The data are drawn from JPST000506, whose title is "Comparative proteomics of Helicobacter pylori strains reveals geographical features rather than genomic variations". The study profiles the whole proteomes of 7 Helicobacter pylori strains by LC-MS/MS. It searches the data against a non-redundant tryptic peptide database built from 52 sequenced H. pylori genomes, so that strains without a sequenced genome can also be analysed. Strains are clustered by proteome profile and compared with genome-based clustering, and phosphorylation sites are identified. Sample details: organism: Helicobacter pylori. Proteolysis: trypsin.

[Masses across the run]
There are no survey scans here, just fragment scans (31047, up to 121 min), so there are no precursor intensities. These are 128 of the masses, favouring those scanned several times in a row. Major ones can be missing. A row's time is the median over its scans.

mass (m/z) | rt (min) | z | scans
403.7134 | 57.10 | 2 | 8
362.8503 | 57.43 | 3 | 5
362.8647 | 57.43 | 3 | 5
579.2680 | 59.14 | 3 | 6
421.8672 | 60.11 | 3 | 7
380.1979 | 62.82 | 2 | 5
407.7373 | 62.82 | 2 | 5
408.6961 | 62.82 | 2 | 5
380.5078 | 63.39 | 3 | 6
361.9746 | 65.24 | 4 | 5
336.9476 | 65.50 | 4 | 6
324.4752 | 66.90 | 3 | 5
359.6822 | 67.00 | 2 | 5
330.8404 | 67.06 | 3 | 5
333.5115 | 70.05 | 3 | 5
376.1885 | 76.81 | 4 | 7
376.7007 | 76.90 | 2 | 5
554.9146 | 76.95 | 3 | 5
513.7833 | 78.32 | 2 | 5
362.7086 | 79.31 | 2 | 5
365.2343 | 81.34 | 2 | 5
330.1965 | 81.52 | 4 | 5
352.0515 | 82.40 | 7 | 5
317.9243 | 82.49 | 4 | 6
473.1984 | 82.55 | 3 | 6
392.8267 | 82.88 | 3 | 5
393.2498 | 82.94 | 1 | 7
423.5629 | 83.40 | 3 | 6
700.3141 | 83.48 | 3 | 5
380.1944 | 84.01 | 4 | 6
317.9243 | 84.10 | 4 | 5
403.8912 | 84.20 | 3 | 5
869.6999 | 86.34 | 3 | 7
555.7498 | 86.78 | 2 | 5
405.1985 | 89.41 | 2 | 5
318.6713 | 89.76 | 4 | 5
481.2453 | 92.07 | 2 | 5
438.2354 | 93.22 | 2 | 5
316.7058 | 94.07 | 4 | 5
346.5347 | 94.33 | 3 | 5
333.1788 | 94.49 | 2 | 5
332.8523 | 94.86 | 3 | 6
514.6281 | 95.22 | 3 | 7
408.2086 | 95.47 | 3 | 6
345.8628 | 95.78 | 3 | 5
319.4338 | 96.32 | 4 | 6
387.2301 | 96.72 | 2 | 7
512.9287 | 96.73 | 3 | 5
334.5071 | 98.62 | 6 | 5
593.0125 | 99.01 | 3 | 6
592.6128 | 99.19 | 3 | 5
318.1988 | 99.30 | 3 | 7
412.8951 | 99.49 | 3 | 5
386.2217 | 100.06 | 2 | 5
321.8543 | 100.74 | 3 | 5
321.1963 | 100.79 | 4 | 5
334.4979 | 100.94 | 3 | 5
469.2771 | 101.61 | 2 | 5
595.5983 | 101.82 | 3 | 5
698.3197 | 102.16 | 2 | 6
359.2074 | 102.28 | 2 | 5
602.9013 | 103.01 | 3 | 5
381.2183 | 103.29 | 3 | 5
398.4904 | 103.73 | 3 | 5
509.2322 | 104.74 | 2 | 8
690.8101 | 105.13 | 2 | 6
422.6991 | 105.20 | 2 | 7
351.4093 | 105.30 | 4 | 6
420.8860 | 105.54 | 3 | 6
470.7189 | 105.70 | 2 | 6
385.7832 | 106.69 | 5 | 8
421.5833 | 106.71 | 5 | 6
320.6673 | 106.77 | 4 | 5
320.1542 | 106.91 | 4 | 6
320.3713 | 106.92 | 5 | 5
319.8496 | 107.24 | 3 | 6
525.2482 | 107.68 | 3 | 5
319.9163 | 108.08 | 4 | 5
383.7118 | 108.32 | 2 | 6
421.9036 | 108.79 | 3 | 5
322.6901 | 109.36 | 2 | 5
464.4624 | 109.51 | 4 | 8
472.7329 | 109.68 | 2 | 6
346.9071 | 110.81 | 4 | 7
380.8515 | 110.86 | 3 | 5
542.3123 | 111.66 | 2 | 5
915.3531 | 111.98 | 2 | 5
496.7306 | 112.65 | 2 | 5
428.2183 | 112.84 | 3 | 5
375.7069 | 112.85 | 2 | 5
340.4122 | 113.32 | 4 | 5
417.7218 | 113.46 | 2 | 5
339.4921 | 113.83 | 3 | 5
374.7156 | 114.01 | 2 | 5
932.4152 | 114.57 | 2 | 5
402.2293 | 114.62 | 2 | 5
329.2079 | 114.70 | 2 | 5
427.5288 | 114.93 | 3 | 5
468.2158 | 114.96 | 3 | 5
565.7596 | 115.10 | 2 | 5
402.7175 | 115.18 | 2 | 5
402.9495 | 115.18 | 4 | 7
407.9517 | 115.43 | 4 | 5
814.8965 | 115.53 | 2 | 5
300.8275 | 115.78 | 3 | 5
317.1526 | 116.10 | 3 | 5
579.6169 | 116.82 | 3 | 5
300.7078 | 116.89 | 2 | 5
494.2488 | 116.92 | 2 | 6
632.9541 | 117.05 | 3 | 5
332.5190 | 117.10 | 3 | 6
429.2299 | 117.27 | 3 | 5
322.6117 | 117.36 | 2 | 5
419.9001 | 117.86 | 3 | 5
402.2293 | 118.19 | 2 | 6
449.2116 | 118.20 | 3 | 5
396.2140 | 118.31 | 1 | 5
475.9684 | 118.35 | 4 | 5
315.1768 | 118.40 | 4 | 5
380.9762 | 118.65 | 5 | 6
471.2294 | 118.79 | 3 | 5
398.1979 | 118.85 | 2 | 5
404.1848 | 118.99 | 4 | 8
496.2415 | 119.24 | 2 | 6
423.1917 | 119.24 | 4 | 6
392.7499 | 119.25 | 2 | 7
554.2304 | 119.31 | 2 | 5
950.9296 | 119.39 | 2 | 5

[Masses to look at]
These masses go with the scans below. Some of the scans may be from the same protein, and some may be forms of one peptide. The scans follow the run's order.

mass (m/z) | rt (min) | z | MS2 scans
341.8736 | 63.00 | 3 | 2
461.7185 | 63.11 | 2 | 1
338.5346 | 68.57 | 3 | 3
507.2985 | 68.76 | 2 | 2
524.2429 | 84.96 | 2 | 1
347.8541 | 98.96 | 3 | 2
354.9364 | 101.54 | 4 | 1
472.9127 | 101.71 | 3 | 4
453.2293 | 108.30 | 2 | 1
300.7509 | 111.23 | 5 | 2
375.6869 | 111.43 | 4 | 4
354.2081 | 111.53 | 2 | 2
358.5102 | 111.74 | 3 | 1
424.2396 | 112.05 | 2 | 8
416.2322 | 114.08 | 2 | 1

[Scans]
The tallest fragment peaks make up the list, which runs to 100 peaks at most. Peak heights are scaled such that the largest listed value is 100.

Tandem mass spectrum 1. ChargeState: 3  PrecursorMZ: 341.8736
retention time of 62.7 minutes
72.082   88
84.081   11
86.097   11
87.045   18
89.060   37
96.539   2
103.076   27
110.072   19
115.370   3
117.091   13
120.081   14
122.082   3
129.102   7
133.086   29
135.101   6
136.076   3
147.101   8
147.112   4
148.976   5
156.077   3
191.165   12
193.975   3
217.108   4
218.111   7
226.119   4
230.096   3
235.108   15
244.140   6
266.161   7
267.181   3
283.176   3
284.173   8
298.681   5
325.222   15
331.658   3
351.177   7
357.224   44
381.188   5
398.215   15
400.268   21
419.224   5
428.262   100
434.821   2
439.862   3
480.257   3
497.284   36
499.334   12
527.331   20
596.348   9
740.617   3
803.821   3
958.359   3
Plausible peptides:
1) RSLAVVNHK, probability 0.99
Source protein: Fumarate hydratase class II (fumC, O25883)
Peaks accounted for: immonium V at 72.08 | immonium K-NH3 at 84.08 | immonium L/I at 86.10 | immonium H at 110.07 | y1-H2O at 129.10 | y1 at 147.11 | b2 at 244.14 | y2-H2O at 266.16 | y2 at 284.17 | y5++ at 298.68 | int. VNH at 351.18 | b3 at 357.22 | y3-NH3 at 381.19 | y3 at 398.22 | a4 at 400.27 | b4 at 428.26 | y4-NH3 at 480.26 | y4 at 497.28 | a5 at 499.33 | b5 at 527.33 | y5 at 596.35

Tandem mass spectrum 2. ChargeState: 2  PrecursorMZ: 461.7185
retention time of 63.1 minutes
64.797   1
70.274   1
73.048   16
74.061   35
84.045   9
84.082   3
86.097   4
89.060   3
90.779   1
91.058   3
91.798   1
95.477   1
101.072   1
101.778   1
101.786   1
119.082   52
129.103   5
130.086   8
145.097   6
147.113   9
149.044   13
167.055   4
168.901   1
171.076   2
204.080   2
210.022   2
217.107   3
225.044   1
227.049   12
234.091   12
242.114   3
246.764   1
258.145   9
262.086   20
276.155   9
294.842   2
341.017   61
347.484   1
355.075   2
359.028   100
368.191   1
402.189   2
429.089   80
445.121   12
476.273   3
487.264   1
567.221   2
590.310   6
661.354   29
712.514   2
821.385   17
Plausible peptides:
1) TC[Carbamidomethyl]ANSLEK, probability 0.99
Source protein: Cytosol aminopeptidase (pepA, O25294)
Peaks accounted for: a1 at 74.06 | immonium E-H2O at 84.05 | immonium K-NH3 at 84.08 | immonium L/I at 86.10 | y1-H2O at 129.10 | y1-NH3 at 130.09 | y1 at 147.11 | a2 at 234.09 | y2-H2O at 258.15 | b2 at 262.09 | y2 at 276.16 | y7-H2O++ at 402.19 | y4 at 476.27 | y5 at 590.31 | y6 at 661.35 | y7 at 821.39

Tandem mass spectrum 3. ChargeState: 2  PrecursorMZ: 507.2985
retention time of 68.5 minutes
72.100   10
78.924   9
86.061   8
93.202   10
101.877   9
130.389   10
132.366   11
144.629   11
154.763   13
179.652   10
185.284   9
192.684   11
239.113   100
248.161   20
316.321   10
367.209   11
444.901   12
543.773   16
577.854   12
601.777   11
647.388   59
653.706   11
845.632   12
Plausible peptides:
1) THKPVIYR, probability 0.85
Source protein: Isoleucine--tRNA ligase (ileS, P56456)
Peaks accounted for: b2 at 239.11 | b3 at 367.21 | y5 at 647.39

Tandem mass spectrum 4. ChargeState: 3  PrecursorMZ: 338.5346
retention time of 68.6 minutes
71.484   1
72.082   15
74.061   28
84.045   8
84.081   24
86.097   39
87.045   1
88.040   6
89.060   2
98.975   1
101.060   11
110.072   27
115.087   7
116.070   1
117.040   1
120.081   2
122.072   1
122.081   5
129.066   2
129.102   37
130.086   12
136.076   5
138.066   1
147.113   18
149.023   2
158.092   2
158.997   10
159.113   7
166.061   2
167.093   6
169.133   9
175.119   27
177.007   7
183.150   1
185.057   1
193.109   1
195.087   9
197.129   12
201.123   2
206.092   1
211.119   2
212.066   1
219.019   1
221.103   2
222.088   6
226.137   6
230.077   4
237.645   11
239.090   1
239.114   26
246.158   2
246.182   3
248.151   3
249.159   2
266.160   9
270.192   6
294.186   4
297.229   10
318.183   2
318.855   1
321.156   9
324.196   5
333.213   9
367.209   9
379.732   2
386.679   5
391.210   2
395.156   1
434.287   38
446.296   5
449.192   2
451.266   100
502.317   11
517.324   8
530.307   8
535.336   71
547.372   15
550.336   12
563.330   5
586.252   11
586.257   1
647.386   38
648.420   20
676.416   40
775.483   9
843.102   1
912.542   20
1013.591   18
Same neutral mass as scan 3, in a different charge state and at about the same time. Recurring here: that scan's b2, b3 and y5.
Plausible peptides:
1) THKPVIYR, probability 0.99
Source protein: Isoleucine--tRNA ligase (ileS, P56456)
Peaks accounted for: immonium V at 72.08 | a1 at 74.06 | immonium K-NH3 at 84.08 | immonium L/I at 86.10 | immonium H at 110.07 | immonium Y at 136.08 | y1-NH3 at 158.09 | int. PV-CO at 169.13 | y1 at 175.12 | int. PV at 197.13 | a2 at 211.12 | b2-H2O at 221.10 | y3++ at 226.14 | b2 at 239.11 | int. HK at 266.16 | y2-NH3 at 321.16 | y5++ at 324.20 | b3 at 367.21 | y6-NH3++ at 379.73 | y3 at 451.27 | a5 at 535.34 | y4 at 550.34 | b5 at 563.33 | y5 at 647.39 | a6 at 648.42 | b6 at 676.42 | y6 at 775.48 | y7 at 912.54 | prec at 1013.59

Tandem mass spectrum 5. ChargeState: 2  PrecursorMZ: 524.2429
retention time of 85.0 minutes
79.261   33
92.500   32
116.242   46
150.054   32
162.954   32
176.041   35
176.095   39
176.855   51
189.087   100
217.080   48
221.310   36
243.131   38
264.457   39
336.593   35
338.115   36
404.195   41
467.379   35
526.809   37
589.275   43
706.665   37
Plausible peptides:
1) SELENAPC[Carbamidomethyl]K, probability 0.90
Source protein: a variant or close relative of Isoleucine--tRNA ligase (ileS, P56456)
Peaks accounted for: a2 at 189.09 | b2 at 217.08 | y3 at 404.20 | y5 at 589.28

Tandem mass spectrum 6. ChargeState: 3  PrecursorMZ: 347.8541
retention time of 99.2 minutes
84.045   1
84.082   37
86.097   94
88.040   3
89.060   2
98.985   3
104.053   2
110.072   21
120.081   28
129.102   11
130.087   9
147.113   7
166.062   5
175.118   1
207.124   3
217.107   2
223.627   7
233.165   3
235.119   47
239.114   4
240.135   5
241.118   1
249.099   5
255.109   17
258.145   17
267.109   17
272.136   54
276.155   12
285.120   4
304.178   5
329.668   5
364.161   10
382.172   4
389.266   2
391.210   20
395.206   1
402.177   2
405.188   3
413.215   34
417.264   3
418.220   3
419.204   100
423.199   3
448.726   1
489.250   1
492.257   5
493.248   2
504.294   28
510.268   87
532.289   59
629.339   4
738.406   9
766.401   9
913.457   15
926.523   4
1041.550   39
Plausible peptides:
1) DRFLPHEK, probability 0.99
Source protein: Guanosine polyphosphate pyrophosphohydrolase (BIZ48_00800, A0A1Q9JB85)
Peaks accounted for: immonium E-H2O at 84.05 | immonium K-NH3 at 84.08 | immonium L/I at 86.10 | a1 at 88.04 | immonium H at 110.07 | immonium F at 120.08 | y1-H2O at 129.10 | y1-NH3 at 130.09 | y1 at 147.11 | int. PH-CO at 207.12 | int. PH at 235.12 | int. HE-CO at 239.11 | int. HE-H2O at 249.10 | b2-NH3 at 255.11 | y2-H2O at 258.15 | int. HE at 267.11 | b2 at 272.14 | y2 at 276.16 | int. RF at 304.18 | int. PHE at 364.16 | a3 at 391.21 | y3-H2O at 395.21 | b3-NH3 at 402.18 | y3 at 413.22 | int. RFL at 417.26 | b3 at 419.20 | y4-H2O at 492.26 | a4 at 504.29 | y4 at 510.27 | b4 at 532.29 | b5 at 629.34 | a6 at 738.41 | b6 at 766.40 | y7 at 926.52 | prec at 1041.55

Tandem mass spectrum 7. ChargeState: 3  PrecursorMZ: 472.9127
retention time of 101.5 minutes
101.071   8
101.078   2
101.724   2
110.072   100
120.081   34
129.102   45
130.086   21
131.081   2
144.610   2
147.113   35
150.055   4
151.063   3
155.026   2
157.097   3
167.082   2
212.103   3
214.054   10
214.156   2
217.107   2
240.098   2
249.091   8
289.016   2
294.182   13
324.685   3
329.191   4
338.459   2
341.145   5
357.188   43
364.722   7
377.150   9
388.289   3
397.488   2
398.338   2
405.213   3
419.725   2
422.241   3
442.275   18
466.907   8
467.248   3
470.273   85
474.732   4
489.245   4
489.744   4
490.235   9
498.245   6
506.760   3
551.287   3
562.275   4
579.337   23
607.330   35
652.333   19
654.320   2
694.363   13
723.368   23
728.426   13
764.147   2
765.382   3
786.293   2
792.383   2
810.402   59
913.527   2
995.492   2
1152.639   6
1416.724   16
Plausible peptides:
1) RAEIHSATEQFK, probability 0.99
Source protein: a variant or close relative of NADH-quinone oxidoreductase subunit I (nuoI, O25858)
Peaks accounted for: immonium Q at 101.07 | immonium H at 110.07 | immonium F at 120.08 | y1-H2O at 129.10 | y1-NH3 at 130.09 | y1 at 147.11 | y2 at 294.18 | a3 at 329.19 | b3 at 357.19 | y3-NH3 at 405.21 | y3 at 422.24 | a4 at 442.28 | prec-H2O+++ at 466.91 | b4 at 470.27 | b9-H2O++ at 489.25 | b9-H2O++ isotope at 489.74 | b9++ at 498.25 | y4 at 551.29 | b10++ at 562.28 | a5 at 579.34 | b5 at 607.33 | y5 at 652.33 | b6 at 694.36 | y6 at 723.37 | y7-H2O at 792.38 | y7 at 810.40 | b9 at 995.49 | prec at 1416.72
Probable co-eluting peptide: TM[Oxidation]QLSNPNEIKK, 3+, precursor 473.58. Ions: b2 at 249.09 | b3 at 377.15 | y3 at 388.29 | b4 at 490.24 | y6 at 728.43

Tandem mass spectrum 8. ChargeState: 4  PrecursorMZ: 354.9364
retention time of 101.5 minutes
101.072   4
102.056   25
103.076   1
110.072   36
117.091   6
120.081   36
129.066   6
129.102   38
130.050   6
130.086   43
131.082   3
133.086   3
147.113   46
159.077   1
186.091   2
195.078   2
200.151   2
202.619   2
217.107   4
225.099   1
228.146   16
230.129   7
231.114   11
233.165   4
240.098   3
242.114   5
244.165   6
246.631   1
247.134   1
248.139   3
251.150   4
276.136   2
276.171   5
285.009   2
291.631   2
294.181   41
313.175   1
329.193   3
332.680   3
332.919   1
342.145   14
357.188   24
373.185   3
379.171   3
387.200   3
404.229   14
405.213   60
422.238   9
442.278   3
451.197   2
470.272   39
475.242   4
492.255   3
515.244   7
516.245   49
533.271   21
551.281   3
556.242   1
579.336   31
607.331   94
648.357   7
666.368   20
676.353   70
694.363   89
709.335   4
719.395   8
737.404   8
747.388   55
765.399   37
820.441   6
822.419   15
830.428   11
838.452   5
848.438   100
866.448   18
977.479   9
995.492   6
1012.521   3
The same neutral mass as scan 7, in a different charge state and at about the same time. Recurring here: scan 7's b4, b5, b6, b9, y1, y2, y3 and y4.
Plausible peptides:
1) RAEIHSATEQFK, probability 0.99
Source protein: a variant or close relative of NADH-quinone oxidoreductase subunit I (nuoI, O25858)
Peaks accounted for: immonium Q at 101.07 | immonium E at 102.06 | immonium H at 110.07 | immonium F at 120.08 | y1-H2O at 129.10 | y1-NH3 at 130.09 | int. SA-CO at 131.08 | y1 at 147.11 | int. SA at 159.08 | a2 at 200.15 | int. HS at 225.10 | b2 at 228.15 | int. QF-CO at 248.14 | int. IH at 251.15 | int. QF at 276.14 | y2-H2O at 276.17 | y2 at 294.18 | a3 at 329.19 | b3 at 357.19 | y3-H2O at 404.23 | y3-NH3 at 405.21 | y3 at 422.24 | a4 at 442.28 | b4 at 470.27 | y4-H2O at 533.27 | y4 at 551.28 | a5 at 579.34 | b5 at 607.33 | a6 at 666.37 | b6-H2O at 676.35 | b6 at 694.36 | a7 at 737.40 | b7-H2O at 747.39 | b7 at 765.40 | a8 at 838.45 | b8-H2O at 848.44 | b8 at 866.45 | b9-H2O at 977.48 | b9 at 995.49

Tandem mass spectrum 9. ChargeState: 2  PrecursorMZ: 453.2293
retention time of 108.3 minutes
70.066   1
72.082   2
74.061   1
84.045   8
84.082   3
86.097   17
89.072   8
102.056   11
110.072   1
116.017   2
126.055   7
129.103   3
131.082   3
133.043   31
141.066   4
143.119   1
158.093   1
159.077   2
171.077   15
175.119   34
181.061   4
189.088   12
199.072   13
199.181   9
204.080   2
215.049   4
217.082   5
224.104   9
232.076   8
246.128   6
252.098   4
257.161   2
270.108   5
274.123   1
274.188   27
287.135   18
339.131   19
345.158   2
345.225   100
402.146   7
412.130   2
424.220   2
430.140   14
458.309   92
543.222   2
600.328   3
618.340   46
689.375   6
Plausible peptides:
1) ESAC[Carbamidomethyl]LAVR, probability 0.99
Source protein: Cytosol aminopeptidase (pepA, O25294)
Peaks accounted for: immonium V at 72.08 | immonium E-H2O at 84.05 | immonium L/I at 86.10 | a1 at 102.06 | int. SA-CO at 131.08 | immonium C(cam) at 133.04 | int. SA-H2O at 141.07 | y1-NH3 at 158.09 | int. SA at 159.08 | y1 at 175.12 | a2 at 189.09 | b2-H2O at 199.07 | int. AC[Carbamidomethyl]-CO at 204.08 | b2 at 217.08 | int. AC[Carbamidomethyl] at 232.08 | int. C[Carbamidomethyl]L-CO at 246.13 | y2-NH3 at 257.16 | b3-H2O at 270.11 | int. C[Carbamidomethyl]L at 274.12 | y2 at 274.19 | int. AC[Carbamidomethyl]L at 345.16 | y3 at 345.23 | b4-H2O at 430.14 | y4 at 458.31 | b5-H2O at 543.22 | y5 at 618.34 | y6 at 689.38

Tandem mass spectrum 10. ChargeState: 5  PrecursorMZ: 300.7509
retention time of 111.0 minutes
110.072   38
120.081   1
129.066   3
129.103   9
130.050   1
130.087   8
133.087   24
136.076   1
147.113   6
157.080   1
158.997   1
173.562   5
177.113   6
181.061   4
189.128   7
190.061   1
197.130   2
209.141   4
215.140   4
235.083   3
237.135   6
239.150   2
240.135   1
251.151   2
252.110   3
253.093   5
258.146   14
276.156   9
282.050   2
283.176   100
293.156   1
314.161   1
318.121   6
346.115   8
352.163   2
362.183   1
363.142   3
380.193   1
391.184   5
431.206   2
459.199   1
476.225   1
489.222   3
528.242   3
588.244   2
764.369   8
Plausible peptides:
1) ENHLEIHVHDEK, probability 0.99
Source protein: Cytosol aminopeptidase (pepA, O25294)
Peaks accounted for: immonium H at 110.07 | y1-H2O at 129.10 | y1-NH3 at 130.09 | y1 at 147.11 | y2-H2O at 258.15 | y2 at 276.16 | y7+++ at 293.16 | y5++ at 314.16 | int. VHD at 352.16 | int. HLE-H2O at 362.18 | b3-H2O at 363.14 | int. HLE at 380.19 | y3 at 391.18 | b4-H2O at 476.23 | int. HVHD at 489.22 | y4 at 528.24 | y6 at 764.37

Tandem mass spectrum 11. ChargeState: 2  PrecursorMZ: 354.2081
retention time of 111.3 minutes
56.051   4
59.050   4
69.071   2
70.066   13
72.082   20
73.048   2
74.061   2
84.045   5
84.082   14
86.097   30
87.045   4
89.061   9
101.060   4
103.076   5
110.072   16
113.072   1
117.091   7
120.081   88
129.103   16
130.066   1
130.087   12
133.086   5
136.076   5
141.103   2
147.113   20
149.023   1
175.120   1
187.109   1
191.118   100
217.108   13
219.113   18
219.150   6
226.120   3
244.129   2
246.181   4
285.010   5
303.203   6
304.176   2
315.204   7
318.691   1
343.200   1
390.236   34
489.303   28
Plausible peptides:
1) AFVSGVK, probability 0.99
Source protein: RNA-binding protein (BB413_07480, A0A2A6XF08)
Peaks accounted for: immonium V at 72.08 | immonium K-NH3 at 84.08 | immonium F at 120.08 | y1-H2O at 129.10 | y1-NH3 at 130.09 | y1 at 147.11 | y4-NH3++ at 187.11 | a2 at 191.12 | b2 at 219.11 | int. VSG-H2O at 226.12 | int. VSG at 244.13 | y2 at 246.18 | y3 at 303.20 | y6++ at 318.69 | int. VSGV at 343.20 | y4 at 390.24 | y5 at 489.30

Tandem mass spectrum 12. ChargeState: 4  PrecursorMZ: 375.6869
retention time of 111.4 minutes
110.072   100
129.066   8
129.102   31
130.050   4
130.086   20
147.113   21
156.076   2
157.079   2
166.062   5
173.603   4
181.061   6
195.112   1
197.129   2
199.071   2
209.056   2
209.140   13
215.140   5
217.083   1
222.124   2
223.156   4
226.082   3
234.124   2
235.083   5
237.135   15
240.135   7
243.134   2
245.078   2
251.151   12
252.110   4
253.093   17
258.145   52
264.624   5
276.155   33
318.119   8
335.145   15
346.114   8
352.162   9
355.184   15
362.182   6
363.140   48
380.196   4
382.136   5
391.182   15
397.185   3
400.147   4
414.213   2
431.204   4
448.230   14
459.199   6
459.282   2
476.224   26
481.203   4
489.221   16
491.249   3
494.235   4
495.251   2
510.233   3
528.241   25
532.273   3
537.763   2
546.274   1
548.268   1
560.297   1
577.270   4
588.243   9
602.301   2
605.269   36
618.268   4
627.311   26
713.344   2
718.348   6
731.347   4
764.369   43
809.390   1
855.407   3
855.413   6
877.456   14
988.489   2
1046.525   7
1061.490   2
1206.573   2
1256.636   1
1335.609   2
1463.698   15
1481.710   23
Same neutral mass as scan 10, at another charge and at about the same time. Shared peaks include that scan's y1, y2, y3, y4 and y6.
Plausible peptides:
1) ENHLEIHVHDEK, probability 0.99
Source protein: Cytosol aminopeptidase (pepA, O25294)
Peaks accounted for: immonium H at 110.07 | y1-H2O at 129.10 | y1-NH3 at 130.09 | y1 at 147.11 | int. HV-CO at 209.14 | int. LE-CO at 215.14 | int. DE-CO at 217.08 | int. HL-CO at 223.16 | b2-H2O at 226.08 | int. HV at 237.14 | int. LE at 243.13 | int. DE at 245.08 | int. HL at 251.15 | int. NH at 252.11 | int. HD at 253.09 | y2-H2O at 258.15 | y4++ at 264.62 | y2 at 276.16 | int. VHD at 352.16 | int. HLE-H2O at 362.18 | b3-H2O at 363.14 | int. HLE at 380.20 | int. HDE at 382.14 | y3 at 391.18 | b4-H2O at 476.22 | int. VHDE at 481.20 | int. HVHD at 489.22 | b4 at 494.24 | y4-H2O at 510.23 | y4 at 528.24 | b9-H2O++ at 546.27 | y9++ at 560.30 | b5-H2O at 605.27 | y5 at 627.31 | b6-H2O at 718.35 | y6 at 764.37 | b7-H2O at 855.41 | y7 at 877.46 | y8-H2O at 988.49 | b10-H2O at 1206.57 | y10 at 1256.64 | b11-H2O at 1335.61

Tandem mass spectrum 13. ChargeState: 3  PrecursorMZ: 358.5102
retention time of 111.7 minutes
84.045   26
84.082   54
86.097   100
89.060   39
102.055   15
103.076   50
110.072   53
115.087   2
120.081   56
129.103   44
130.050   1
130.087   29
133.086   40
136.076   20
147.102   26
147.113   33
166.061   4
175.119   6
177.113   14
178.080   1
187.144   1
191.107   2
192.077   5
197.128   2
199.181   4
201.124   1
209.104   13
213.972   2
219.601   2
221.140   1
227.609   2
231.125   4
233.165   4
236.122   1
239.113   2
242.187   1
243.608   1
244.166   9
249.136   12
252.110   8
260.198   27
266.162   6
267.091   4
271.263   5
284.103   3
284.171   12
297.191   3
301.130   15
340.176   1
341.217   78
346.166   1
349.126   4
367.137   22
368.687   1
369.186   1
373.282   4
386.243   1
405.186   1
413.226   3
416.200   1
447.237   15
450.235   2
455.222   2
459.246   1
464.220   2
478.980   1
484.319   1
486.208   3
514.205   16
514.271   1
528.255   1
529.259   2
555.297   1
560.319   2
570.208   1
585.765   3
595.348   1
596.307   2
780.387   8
Plausible peptides:
1) HNDFLYHK, probability 0.99
Source protein: Bifunctional aminodeoxychorismate synthase component I/aminotransferase (B0X56_02210, A0ABD6QY97)
Peaks accounted for: immonium K-NH3 at 84.08 | immonium L/I at 86.10 | immonium H at 110.07 | immonium F at 120.08 | y1-H2O at 129.10 | y1-NH3 at 130.09 | immonium Y at 136.08 | y1 at 147.11 | b2 at 252.11 | y2-H2O at 266.16 | y2 at 284.17 | b3-H2O at 349.13 | b3 at 367.14 | y3 at 447.24 | a4 at 486.21 | b4 at 514.21 | y4 at 560.32
Probable co-eluting peptide: AHHIHTTEELLK, 4+, precursor 357.95. Ions: b2 at 209.10 | y2 at 260.20 | b3 at 346.17 | y3 at 373.28 | b4 at 459.25 | b5 at 596.31

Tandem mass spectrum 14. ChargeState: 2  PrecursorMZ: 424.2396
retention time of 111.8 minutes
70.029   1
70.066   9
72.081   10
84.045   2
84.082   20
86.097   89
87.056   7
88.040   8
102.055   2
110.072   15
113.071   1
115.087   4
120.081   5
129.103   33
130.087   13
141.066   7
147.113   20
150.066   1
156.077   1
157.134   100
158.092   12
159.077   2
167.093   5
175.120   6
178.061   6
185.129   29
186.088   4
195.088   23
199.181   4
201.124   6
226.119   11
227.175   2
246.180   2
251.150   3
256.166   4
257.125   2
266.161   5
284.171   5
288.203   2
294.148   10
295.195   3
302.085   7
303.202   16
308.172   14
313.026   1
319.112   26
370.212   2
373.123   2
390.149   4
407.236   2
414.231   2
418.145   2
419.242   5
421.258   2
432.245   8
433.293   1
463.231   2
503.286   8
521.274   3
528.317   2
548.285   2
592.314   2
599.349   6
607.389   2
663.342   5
Plausible peptides:
1) ALAANLM[Oxidation]K, probability 0.99
Source protein: Fumarate hydratase class II (fumC, O25883)
Peaks accounted for: immonium K-NH3 at 84.08 | immonium L/I at 86.10 | immonium N at 87.06 | y1-H2O at 129.10 | y1-NH3 at 130.09 | y1 at 147.11 | a2 at 157.13 | int. AN-CO at 158.09 | b2 at 185.13 | int. AN at 186.09 | b3 at 256.17 | int. AAN at 257.13 | y2 at 294.15 | int. LAAN at 370.21 | y3 at 407.24 | y4 at 521.27 | y5-CH4SO at 528.32 | y5 at 592.31 | y6-CH4SO at 599.35

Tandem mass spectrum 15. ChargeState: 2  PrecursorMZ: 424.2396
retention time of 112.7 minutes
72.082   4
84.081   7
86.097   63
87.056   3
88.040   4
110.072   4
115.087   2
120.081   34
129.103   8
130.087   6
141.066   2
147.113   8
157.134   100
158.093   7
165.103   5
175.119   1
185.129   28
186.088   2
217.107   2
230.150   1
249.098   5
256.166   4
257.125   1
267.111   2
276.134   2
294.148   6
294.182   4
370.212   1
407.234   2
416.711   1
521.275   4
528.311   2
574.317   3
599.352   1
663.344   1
The same precursor as scan 14. Shared peaks include that scan's b2, b3, y1, y2, y3 and y4.
Plausible peptides:
1) ALAANLM[Oxidation]K, probability 0.99
Source protein: Fumarate hydratase class II (fumC, O25883)
Peaks accounted for: immonium K-NH3 at 84.08 | immonium L/I at 86.10 | immonium N at 87.06 | y1-H2O at 129.10 | y1-NH3 at 130.09 | y1 at 147.11 | a2 at 157.13 | int. AN-CO at 158.09 | b2 at 185.13 | int. AN at 186.09 | y2-CH4SO at 230.15 | b3 at 256.17 | int. AAN at 257.13 | y2 at 294.15 | int. LAAN at 370.21 | y3 at 407.23 | y4 at 521.28 | y6-CH4SO at 599.35 | y6 at 663.34

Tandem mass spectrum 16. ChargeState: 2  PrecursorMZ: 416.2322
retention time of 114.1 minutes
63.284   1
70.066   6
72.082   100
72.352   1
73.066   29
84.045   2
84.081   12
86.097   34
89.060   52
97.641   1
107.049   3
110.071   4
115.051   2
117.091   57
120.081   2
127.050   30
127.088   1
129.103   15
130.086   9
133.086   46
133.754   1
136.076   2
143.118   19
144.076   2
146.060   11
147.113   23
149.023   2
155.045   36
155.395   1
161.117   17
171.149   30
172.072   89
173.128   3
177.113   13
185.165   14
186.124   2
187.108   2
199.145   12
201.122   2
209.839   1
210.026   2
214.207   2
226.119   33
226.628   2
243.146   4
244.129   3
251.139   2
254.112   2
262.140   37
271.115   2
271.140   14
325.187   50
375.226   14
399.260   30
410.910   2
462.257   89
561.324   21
Plausible peptides:
1) GNVVSLDK, probability 0.99
Source protein: Isoleucine--tRNA ligase (ileS, P56456)
Peaks accounted for: immonium V at 72.08 | immonium K-NH3 at 84.08 | immonium L/I at 86.10 | y1-H2O at 129.10 | y1-NH3 at 130.09 | a2 at 144.08 | y1 at 147.11 | b2-NH3 at 155.05 | int. VV-CO at 171.15 | b2 at 172.07 | int. SL-CO at 173.13 | int. VS at 187.11 | int. VV at 199.15 | int. SL at 201.12 | a3 at 243.15 | y2-H2O at 244.13 | b3-NH3 at 254.11 | y2 at 262.14 | b3 at 271.14 | y3 at 375.23 | int. VVSL at 399.26 | y4 at 462.26 | y5 at 561.32

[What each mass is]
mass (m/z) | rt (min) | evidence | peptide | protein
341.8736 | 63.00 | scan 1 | RSLAVVNHK | fumC
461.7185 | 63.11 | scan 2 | TC[Carbamidomethyl]ANSLEK | pepA
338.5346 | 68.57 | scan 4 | THKPVIYR | ileS
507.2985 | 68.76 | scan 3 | THKPVIYR | ileS
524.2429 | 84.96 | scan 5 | SELENAPC[Carbamidomethyl]K | a variant or close relative of ileS
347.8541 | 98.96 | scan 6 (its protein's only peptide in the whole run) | DRFLPHEK | Guanosine polyphosphate pyrophosphohydrolase (A0A1Q9JB85) (rests on one peptide)
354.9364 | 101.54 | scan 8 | RAEIHSATEQFK | a variant or close relative of nuoI
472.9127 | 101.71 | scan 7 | RAEIHSATEQFK | a variant or close relative of nuoI
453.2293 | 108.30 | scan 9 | ESAC[Carbamidomethyl]LAVR | pepA
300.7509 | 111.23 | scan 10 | ENHLEIHVHDEK | pepA
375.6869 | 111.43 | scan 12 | ENHLEIHVHDEK | pepA
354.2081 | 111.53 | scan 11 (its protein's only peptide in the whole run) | AFVSGVK | RNA-binding protein (A0A2A6XF08) (rests on one peptide)
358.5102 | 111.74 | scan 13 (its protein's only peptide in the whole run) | HNDFLYHK | Bifunctional aminodeoxychorismate synthase component I/aminotransferase (A0ABD6QY97) (rests on one peptide)
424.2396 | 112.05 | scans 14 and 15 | ALAANLM[Oxidation]K | fumC
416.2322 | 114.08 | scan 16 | GNVVSLDK | ileS

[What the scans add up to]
- Scans 1, 14 and 15: 2 peptides of Fumarate hydratase class II (fumC, O25883). These scans cover residues 52-60 and 282-289 of its 463 residues.
- Scans 2, 9, 10 and 12: 3 peptides of Cytosol aminopeptidase (pepA, O25294). These scans cover residues 72-79, 151-158 and 203-214 of its 496 residues.
- Scans 3, 4, 5 and 16: 3 peptides of Isoleucine--tRNA ligase (ileS, P56456) or of its close relatives.